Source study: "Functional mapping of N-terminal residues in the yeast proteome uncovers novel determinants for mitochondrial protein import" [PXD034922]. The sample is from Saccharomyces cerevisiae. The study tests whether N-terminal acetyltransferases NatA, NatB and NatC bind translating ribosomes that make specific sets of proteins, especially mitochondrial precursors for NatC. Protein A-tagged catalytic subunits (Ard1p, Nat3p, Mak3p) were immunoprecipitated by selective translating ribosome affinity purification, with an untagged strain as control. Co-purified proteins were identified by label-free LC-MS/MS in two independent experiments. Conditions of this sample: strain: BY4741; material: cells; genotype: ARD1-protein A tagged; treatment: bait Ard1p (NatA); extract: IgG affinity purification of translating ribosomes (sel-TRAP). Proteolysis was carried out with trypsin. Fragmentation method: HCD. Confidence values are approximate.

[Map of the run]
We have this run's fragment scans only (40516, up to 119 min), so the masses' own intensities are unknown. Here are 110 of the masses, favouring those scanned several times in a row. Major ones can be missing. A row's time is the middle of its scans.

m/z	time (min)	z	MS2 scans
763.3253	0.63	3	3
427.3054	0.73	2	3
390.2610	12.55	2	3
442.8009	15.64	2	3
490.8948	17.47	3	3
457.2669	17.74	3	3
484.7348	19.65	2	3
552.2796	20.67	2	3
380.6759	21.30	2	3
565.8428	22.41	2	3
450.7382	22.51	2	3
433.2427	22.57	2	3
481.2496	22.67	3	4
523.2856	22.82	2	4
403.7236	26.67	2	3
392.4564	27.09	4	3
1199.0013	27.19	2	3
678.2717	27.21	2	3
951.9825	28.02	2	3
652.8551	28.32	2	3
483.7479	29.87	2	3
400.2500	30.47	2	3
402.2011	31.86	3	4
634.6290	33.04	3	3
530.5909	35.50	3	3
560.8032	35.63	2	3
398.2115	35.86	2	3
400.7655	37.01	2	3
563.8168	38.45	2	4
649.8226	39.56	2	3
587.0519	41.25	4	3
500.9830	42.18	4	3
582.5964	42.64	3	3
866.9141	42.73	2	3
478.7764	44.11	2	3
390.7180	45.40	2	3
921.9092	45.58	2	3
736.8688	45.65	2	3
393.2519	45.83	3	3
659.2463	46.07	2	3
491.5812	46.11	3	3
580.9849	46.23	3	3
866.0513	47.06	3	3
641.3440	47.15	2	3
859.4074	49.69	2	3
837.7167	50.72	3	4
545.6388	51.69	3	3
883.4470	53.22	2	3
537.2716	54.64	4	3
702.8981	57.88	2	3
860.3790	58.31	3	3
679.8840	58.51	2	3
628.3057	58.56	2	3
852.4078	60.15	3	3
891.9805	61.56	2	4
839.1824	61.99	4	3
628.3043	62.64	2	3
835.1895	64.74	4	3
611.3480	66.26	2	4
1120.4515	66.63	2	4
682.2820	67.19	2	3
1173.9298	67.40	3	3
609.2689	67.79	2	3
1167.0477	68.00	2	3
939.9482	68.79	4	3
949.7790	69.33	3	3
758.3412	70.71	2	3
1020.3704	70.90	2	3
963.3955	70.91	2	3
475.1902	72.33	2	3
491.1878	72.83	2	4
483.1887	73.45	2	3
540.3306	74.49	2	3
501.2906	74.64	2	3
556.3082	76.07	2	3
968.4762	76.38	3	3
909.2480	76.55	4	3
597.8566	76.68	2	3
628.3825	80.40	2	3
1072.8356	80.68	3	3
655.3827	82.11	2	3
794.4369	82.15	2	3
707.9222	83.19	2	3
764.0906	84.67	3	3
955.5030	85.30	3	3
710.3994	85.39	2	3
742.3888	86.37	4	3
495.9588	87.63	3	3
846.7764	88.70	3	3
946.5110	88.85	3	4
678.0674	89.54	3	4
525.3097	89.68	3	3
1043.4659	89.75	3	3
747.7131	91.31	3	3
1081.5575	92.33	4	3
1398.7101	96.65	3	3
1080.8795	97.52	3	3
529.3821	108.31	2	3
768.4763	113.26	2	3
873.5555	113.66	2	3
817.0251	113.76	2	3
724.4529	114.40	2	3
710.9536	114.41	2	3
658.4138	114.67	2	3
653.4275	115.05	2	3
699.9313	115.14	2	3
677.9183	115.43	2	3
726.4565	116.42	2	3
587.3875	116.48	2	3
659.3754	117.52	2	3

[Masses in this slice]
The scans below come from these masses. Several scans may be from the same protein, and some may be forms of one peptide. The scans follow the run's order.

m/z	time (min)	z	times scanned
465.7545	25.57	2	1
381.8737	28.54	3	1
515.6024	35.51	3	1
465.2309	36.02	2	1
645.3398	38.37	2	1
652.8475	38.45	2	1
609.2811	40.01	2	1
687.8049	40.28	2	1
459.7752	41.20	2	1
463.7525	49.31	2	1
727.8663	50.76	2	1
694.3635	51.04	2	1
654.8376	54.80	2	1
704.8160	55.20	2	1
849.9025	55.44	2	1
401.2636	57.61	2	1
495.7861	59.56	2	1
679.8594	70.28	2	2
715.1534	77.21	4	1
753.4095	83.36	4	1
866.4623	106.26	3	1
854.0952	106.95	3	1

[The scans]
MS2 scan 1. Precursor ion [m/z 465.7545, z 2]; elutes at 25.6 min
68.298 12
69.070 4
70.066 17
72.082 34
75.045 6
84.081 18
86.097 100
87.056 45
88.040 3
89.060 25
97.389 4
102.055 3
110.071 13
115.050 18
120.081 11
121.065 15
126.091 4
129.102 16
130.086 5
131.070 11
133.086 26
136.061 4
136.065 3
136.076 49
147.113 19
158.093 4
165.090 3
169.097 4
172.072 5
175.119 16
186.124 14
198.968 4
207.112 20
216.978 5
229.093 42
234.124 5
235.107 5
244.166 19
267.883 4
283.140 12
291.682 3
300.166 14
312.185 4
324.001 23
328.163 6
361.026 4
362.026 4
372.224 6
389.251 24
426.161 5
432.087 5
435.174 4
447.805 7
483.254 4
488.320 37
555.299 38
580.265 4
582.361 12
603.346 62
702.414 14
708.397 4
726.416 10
Leading candidate: GGNVDVTLR (high)
Fragment matches: 72.082 is imm V, 86.097 is imm L/I, 87.056 is a_2, 88.040 is imm D, 115.050 is b_2, 158.093 is y_1-NH3, 172.072 is internal-GN, 175.119 is y_1, 229.093 is b_3, 300.166 is a_4, 328.163 is b_4, 372.224 is y_3-NH3, 389.251 is y_3, 426.161 is b_5-NH3, 488.320 is y_4, 603.346 is y_5, 702.414 is y_6

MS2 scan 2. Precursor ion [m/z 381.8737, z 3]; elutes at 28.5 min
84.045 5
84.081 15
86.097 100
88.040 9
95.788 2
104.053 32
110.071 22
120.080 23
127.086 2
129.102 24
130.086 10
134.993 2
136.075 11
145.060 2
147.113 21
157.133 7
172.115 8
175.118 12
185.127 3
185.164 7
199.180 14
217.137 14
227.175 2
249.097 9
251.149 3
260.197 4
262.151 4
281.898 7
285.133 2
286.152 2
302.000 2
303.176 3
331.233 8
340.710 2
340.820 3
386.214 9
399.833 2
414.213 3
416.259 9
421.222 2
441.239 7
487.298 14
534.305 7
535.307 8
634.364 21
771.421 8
Leading candidate: MLQHFAIQR (high)
Fragment matches: 84.045 is imm Q-NH3, 86.097 is imm L/I, 104.053 is imm M, 110.071 is imm H, 120.080 is imm F, 157.133 is internal-AI-CO, 175.118 is y_1, 185.127 is internal-AI, 217.137 is a_2, 285.133 is internal-HF, 286.152 is y_2-NH3, 303.176 is y_2, 386.214 is y_6(2+), 416.259 is y_3, 421.222 is b_7(2+), 487.298 is y_4, 634.364 is y_5, 771.421 is y_6

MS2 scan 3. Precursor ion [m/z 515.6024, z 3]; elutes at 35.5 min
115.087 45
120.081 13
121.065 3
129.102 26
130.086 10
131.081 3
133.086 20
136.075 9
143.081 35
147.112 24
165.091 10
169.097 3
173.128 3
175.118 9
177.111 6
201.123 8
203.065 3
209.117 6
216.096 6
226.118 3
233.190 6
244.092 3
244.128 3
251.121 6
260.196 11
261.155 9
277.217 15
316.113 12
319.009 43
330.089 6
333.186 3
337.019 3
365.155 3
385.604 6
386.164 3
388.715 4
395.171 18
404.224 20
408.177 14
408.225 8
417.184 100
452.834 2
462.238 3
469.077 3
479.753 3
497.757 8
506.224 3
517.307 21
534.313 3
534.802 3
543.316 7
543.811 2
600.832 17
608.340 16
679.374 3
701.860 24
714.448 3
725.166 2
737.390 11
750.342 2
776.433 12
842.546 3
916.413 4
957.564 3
Leading candidate: unidentified

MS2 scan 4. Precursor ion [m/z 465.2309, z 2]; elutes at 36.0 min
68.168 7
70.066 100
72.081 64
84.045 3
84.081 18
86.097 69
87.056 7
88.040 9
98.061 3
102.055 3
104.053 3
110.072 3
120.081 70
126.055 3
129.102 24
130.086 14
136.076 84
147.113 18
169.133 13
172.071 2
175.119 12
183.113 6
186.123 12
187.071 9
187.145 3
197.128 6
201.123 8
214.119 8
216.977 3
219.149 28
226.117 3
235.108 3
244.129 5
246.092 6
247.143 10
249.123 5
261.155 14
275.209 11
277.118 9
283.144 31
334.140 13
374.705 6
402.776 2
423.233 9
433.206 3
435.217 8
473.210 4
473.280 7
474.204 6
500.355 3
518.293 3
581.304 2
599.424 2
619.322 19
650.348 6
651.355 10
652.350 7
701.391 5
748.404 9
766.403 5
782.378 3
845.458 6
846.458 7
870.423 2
Leading candidate: YFGGMINK (medium)
Fragment matches: 84.081 is imm K-NH3, 86.097 is imm L/I, 87.056 is imm N, 104.053 is imm M, 120.081 is imm F, 129.102 is y_1-H2O, 130.086 is y_1-NH3, 136.076 is imm Y, 147.113 is y_1, 244.129 is y_2-NH3, 246.092 is internal-GGM, 261.155 is y_2, 283.144 is a_2, 619.322 is y_6, 766.403 is y_7

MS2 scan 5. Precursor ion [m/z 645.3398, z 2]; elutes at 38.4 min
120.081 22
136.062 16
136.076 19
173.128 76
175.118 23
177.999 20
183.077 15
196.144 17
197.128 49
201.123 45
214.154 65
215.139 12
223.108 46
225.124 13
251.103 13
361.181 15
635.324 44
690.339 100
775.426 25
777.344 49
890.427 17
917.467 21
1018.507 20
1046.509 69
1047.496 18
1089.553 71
Leading candidate: SIANEESSLALR (fairly high)
Fragment matches: 173.128 is a_2, 175.118 is y_1, 201.123 is b_2, 775.426 is y_7, 1018.507 is y_9, 1089.553 is y_10

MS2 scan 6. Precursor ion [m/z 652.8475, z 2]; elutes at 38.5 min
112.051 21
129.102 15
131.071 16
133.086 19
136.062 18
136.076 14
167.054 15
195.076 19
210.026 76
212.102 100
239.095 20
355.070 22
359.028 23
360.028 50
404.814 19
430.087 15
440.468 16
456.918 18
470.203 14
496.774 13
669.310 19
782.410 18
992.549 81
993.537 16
Leading candidate: NPTPLLSNYASK (fairly high)
Fragment matches: 129.102 is y_1-H2O, 136.076 is imm Y, 195.076 is b_2-NH3, 212.102 is b_2, 496.774 is y_9(2+), 669.310 is y_6, 782.410 is y_7, 992.549 is y_9

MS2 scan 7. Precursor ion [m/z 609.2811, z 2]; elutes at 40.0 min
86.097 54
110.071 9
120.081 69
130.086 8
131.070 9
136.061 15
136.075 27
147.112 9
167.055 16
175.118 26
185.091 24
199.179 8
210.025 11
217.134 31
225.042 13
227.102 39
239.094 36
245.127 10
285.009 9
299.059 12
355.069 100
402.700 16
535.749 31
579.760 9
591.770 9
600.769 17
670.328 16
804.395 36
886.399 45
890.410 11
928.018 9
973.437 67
Leading candidate: FPSSEFYQGR (high)
Fragment matches: 120.081 is imm F, 136.075 is imm Y, 175.118 is y_1, 185.091 is internal-PS, 217.134 is a_2, 245.127 is b_2, 535.749 is y_9(2+), 600.769 is prec-NH3(2+), 670.328 is y_5, 886.399 is y_7, 973.437 is y_8

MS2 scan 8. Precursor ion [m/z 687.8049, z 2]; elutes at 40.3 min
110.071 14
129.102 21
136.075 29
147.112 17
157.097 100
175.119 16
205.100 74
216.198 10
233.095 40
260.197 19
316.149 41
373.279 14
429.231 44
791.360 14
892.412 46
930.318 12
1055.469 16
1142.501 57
Leading candidate: TMSYTNMEEIR (high)
Fragment matches: 136.075 is imm Y, 175.119 is y_1, 205.100 is a_2, 233.095 is b_2, 791.360 is y_6, 892.412 is y_7, 1055.469 is y_8, 1142.501 is y_9

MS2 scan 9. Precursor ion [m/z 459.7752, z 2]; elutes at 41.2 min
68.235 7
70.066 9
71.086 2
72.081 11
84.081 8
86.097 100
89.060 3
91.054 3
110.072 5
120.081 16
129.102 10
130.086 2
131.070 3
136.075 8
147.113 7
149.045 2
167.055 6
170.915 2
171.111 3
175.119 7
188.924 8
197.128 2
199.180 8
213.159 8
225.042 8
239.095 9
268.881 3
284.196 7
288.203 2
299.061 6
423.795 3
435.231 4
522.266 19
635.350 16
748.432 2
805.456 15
Leading candidate: IGIISPYR (high)
Fragment matches: 70.066 is imm P, 86.097 is imm L/I, 136.075 is imm Y, 171.111 is b_2, 175.119 is y_1, 284.196 is b_3, 435.231 is y_3, 522.266 is y_4, 635.350 is y_5, 748.432 is y_6, 805.456 is y_7

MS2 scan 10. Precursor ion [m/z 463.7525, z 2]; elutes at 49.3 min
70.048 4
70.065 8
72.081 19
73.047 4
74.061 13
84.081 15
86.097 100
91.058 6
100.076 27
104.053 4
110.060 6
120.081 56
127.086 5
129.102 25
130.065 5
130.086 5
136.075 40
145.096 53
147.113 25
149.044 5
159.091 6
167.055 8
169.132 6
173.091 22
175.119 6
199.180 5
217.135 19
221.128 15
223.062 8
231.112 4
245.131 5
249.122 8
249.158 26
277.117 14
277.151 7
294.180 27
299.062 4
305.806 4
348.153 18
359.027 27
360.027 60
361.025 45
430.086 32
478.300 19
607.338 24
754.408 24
Leading candidate: ATFEAIFK (high)
Fragment matches: 74.061 is imm T, 84.081 is imm K-NH3, 86.097 is imm L/I, 120.081 is imm F, 129.102 is y_1-H2O, 130.086 is y_1-NH3, 145.096 is a_2, 147.113 is y_1, 173.091 is b_2, 221.128 is internal-TF-CO, 231.112 is internal-TF-H2O, 249.122 is internal-TF, 277.117 is internal-FE, 277.151 is y_2-NH3, 294.180 is y_2, 348.153 is internal-FEA, 478.300 is y_4, 607.338 is y_5, 754.408 is y_6

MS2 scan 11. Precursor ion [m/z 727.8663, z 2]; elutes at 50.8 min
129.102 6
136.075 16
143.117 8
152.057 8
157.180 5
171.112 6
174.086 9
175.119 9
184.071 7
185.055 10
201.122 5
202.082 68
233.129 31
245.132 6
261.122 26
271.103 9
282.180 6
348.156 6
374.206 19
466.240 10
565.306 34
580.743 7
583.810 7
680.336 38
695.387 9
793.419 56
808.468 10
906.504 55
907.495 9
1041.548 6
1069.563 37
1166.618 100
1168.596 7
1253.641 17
Leading candidate: NSSPYLLDVQYR (high)
Fragment matches: 136.075 is imm Y, 174.086 is a_2, 175.119 is y_1, 184.071 is b_2-H2O, 185.055 is b_2-NH3, 202.082 is b_2, 261.122 is a_3, 271.103 is b_3-H2O, 348.156 is internal-SPY, 374.206 is internal-PYL, 466.240 is y_3, 565.306 is y_4, 583.810 is y_9(2+), 680.336 is y_5, 793.419 is y_6, 906.504 is y_7, 1069.563 is y_8, 1166.618 is y_9, 1253.641 is y_10

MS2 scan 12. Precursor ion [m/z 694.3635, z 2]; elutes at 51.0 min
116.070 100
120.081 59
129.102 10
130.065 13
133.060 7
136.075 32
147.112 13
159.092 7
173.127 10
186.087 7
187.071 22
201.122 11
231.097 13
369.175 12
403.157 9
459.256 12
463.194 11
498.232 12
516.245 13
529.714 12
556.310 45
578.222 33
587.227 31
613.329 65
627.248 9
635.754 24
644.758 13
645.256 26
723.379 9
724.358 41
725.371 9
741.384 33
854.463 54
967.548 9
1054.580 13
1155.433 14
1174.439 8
Leading candidate: EGFSLIQGPPGTGK (high)
Fragment matches: 120.081 is imm F, 129.102 is y_1-H2O, 147.112 is y_1, 173.127 is internal-SL-CO, 186.087 is internal-QG, 187.071 is b_2, 201.122 is internal-SL, 403.157 is b_4-H2O, 459.256 is y_5, 516.245 is b_5-H2O, 556.310 is y_6, 613.329 is y_7, 723.379 is y_8-H2O, 724.358 is y_8-NH3, 741.384 is y_8, 854.463 is y_9, 967.548 is y_10, 1054.580 is y_11

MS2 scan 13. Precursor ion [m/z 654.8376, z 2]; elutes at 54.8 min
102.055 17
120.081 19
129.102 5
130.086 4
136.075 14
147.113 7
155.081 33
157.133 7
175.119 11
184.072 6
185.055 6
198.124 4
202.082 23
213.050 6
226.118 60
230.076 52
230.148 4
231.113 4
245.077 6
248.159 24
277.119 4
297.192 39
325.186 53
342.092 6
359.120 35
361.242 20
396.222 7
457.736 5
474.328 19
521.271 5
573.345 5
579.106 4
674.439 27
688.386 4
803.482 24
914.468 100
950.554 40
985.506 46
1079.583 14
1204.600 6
Leading candidate: NDEFETVLLTK (high)
Fragment matches: 102.055 is imm E, 120.081 is imm F, 129.102 is y_1-H2O, 130.086 is y_1-NH3, 147.113 is y_1, 202.082 is a_2, 213.050 is b_2-NH3, 230.076 is b_2, 230.148 is y_2-H2O, 245.077 is internal-DE, 248.159 is y_2, 277.119 is internal-EF, 342.092 is b_3-NH3, 359.120 is b_3, 361.242 is y_3, 474.328 is y_4, 674.439 is y_6, 803.482 is y_7, 950.554 is y_8, 1079.583 is y_9

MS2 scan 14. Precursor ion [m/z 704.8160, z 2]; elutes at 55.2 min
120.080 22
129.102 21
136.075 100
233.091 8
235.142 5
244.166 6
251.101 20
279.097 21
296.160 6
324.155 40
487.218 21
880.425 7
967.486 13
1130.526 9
Leading candidate: YDYSELENFTK (fairly high)
Fragment matches: 120.080 is imm F, 129.102 is y_1-H2O, 136.075 is imm Y, 251.101 is a_2, 279.097 is b_2, 880.425 is y_7, 967.486 is y_8, 1130.526 is y_9

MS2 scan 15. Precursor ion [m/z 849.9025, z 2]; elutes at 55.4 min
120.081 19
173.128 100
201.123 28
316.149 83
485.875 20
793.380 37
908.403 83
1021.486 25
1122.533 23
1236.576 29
Leading candidate: SIDFNTIDGFQGQEK (high)
Fragment matches: 120.081 is imm F, 173.128 is a_2, 201.123 is b_2, 316.149 is b_3, 793.380 is y_7, 908.403 is y_8, 1021.486 is y_9, 1122.533 is y_10, 1236.576 is y_11

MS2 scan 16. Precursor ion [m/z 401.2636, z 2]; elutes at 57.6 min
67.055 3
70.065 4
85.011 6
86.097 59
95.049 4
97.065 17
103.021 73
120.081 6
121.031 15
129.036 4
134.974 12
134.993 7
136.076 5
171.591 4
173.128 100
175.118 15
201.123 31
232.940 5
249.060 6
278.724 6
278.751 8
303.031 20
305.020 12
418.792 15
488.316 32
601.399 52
Leading candidate: SLLSLLR (fairly high)
Fragment matches: 86.097 is imm L/I, 173.128 is a_2, 175.118 is y_1, 201.123 is b_2, 488.316 is y_4, 601.399 is y_5

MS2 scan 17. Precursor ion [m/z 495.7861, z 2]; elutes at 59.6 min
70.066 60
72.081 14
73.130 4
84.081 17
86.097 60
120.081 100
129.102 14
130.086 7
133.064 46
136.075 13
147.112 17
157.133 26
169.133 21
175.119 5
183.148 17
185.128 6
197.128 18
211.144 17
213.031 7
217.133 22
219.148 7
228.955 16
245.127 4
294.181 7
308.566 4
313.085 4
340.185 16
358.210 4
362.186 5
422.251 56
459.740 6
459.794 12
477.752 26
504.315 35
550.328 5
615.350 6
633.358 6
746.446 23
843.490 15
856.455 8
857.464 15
Leading candidate: FPLEPIFK (high)
Fragment matches: 70.066 is imm P, 84.081 is imm K-NH3, 86.097 is imm L/I, 120.081 is imm F, 129.102 is y_1-H2O, 130.086 is y_1-NH3, 147.112 is y_1, 183.148 is internal-PL-CO, 211.144 is internal-PL, 217.133 is a_2, 245.127 is b_2, 294.181 is y_2, 340.185 is internal-PLE, 358.210 is b_3, 422.251 is y_7(2+), 504.315 is y_4, 615.350 is y_5-H2O, 633.358 is y_5, 746.446 is y_6, 843.490 is y_7

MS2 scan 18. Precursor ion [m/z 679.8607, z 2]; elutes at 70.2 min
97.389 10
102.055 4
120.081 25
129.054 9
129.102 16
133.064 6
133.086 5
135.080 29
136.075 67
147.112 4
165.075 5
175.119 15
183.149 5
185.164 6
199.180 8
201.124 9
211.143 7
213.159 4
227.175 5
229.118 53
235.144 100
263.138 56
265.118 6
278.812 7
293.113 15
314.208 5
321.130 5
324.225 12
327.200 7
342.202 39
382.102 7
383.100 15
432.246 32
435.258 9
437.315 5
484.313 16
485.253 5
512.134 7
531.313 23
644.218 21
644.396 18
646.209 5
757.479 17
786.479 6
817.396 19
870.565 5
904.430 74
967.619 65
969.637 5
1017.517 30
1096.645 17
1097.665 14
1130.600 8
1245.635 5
Leading candidate: IDLLSGQFYFR (high)
Fragment matches: 120.081 is imm F, 136.075 is imm Y, 175.119 is y_1, 201.124 is a_2, 229.118 is b_2, 314.208 is a_3, 342.202 is b_3, 485.253 is y_3, 817.396 is y_6, 904.430 is y_7, 1017.517 is y_8, 1130.600 is y_9, 1245.635 is y_10

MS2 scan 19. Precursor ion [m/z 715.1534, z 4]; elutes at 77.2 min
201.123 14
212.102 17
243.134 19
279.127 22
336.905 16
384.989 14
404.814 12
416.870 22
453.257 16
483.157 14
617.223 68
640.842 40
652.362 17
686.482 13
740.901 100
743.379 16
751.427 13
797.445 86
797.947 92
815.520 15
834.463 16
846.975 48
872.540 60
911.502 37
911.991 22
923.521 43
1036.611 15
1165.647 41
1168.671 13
Leading candidate: LPNVDLVTALEVLSLGRPNLPTHNFK (fairly high)
Fragment matches: 201.123 is internal-VT, 212.102 is internal-PN, 243.134 is internal-LE, 640.842 is y_11(2+), 652.362 is b_6, 740.901 is y_13(2+), 743.379 is y_6, 751.427 is b_7, 797.445 is y_14(2+), 797.947 is y_14(2+) 13C, 834.463 is b_8-H2O, 846.975 is y_15(2+), 911.502 is y_16(2+), 923.521 is b_9, 1036.611 is b_10, 1165.647 is b_11

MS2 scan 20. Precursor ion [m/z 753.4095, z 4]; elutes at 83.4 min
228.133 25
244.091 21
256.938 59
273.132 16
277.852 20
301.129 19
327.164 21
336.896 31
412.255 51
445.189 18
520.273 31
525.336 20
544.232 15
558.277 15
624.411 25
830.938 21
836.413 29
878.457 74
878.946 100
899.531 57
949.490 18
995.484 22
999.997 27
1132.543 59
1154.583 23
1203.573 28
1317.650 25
Leading candidate: IGLQIVQFINEPSAALLAHAEQFPFEK (fairly high)
Fragment matches: 228.133 is internal-VQ, 244.091 is internal-NE, 327.164 is internal-PSAA, 412.255 is b_4, 520.273 is y_4, 525.336 is b_5, 624.411 is b_6, 878.457 is y_16(2+), 899.531 is b_8, 995.484 is y_8, 999.997 is y_18(2+), 1132.543 is y_9, 1203.573 is y_10

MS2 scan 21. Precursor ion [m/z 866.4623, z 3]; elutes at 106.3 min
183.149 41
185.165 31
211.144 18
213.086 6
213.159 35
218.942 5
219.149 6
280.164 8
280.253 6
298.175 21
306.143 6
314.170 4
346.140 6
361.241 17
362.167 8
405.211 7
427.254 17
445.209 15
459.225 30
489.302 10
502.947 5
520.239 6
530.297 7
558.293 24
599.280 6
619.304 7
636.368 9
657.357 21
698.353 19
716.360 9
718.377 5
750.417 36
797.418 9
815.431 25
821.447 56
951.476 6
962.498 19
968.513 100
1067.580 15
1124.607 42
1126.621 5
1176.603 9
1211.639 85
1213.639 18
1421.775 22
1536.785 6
Leading candidate: VLMDVVSAFVDPISGVFANFQTLK (high)
Fragment matches: 183.149 is internal-PI-CO, 185.165 is a_2, 211.144 is internal-PI, 213.086 is internal-DP, 213.159 is b_2, 280.164 is internal-PIS-H2O, 298.175 is internal-PIS, 306.143 is internal-SAF, 314.170 is internal-DVV, 346.140 is internal-MDV, 361.241 is y_3, 362.167 is internal-FVD, 405.211 is internal-VSAF, 445.209 is internal-MDVV, 459.225 is b_4, 489.302 is y_4, 530.297 is a_5, 558.293 is b_5, 636.368 is y_5, 657.357 is b_6, 750.417 is y_6, 797.418 is b_8-H2O, 815.431 is b_8, 821.447 is y_7, 962.498 is b_9, 968.513 is y_8, 1067.580 is y_9, 1124.607 is y_10, 1176.603 is b_11, 1211.639 is y_11, 1421.775 is y_13, 1536.785 is y_14

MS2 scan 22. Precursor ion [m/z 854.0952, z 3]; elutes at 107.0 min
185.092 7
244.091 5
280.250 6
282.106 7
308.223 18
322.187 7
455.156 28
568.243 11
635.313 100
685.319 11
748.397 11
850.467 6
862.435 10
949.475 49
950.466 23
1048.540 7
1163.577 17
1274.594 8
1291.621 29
Leading candidate: [+42.0106]-MDPSLVLEQTIQDVSNLPSEFR (fairly high)
Fragment matches: 185.092 is internal-PS, 244.091 is internal-QD, 322.187 is y_2, 455.156 is b_4-H2O, 568.243 is b_5-H2O, 635.313 is y_5, 685.319 is b_6, 748.397 is y_6, 862.435 is y_7, 949.475 is y_8, 1048.540 is y_9, 1163.577 is y_10, 1274.594 is y_11-NH3, 1291.621 is y_11

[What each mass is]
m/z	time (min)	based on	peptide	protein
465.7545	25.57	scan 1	GGNVDVTLR	SEN1
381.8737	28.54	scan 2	MLQHFAIQR	SEN1
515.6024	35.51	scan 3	unlabelled	-
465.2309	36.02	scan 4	YFGGMINK (uncertain)	SEN1, if the peptide is right
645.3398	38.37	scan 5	SIANEESSLALR	RIF1
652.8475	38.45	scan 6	NPTPLLSNYASK	RGR1
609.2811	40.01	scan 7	FPSSEFYQGR	SEN1
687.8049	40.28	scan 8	TMSYTNMEEIR	SEN1
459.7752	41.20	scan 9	IGIISPYR	SEN1
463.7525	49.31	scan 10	ATFEAIFK	SEN1
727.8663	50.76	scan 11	NSSPYLLDVQYR	SEN1
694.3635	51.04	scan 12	EGFSLIQGPPGTGK	SEN1
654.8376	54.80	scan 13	NDEFETVLLTK	SEN1
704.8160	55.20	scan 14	YDYSELENFTK	SEN1
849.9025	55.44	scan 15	SIDFNTIDGFQGQEK	SEN1
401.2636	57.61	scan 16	SLLSLLR	RIF1
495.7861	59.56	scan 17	FPLEPIFK	SEN1
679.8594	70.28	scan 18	IDLLSGQFYFR	RGR1
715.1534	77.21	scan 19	LPNVDLVTALEVLSLGRPNLPTHNFK	RGR1
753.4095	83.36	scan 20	IGLQIVQFINEPSAALLAHAEQFPFEK	SSZ1
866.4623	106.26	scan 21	VLMDVVSAFVDPISGVFANFQTLK	SEN1
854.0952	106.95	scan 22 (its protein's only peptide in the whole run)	[+42.0106]-MDPSLVLEQTIQDVSNLPSEFR	YNG2 (rests on one peptide)

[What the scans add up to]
- Scans 1, 2, 7, 8, 9, 10, 11, 12, 13, 14, 15, 17 and 21: 13 peptides of Helicase SEN1 (SEN1, Q00416). These scans cover residues 131-139, 204-211, 334-341, 496-506, 738-761, 794-804, 1255-1263, 1350-1363, 1645-1656, 1664-1673, 1713-1723, 1746-1753 and 1774-1788 of its 2231 residues. Scan 4 may belong here too.
- Scans 5 and 16: 2 peptides of Telomere length regulator protein RIF1 (RIF1, P29539). These scans cover residues 593-599 and 1503-1514 of its 1916 residues.
- Scans 6, 18 and 19: 3 peptides of Mediator of RNA polymerase II transcription subunit 14 (RGR1, P19263). These scans cover residues 195-220 and 517-539 of its 1082 residues.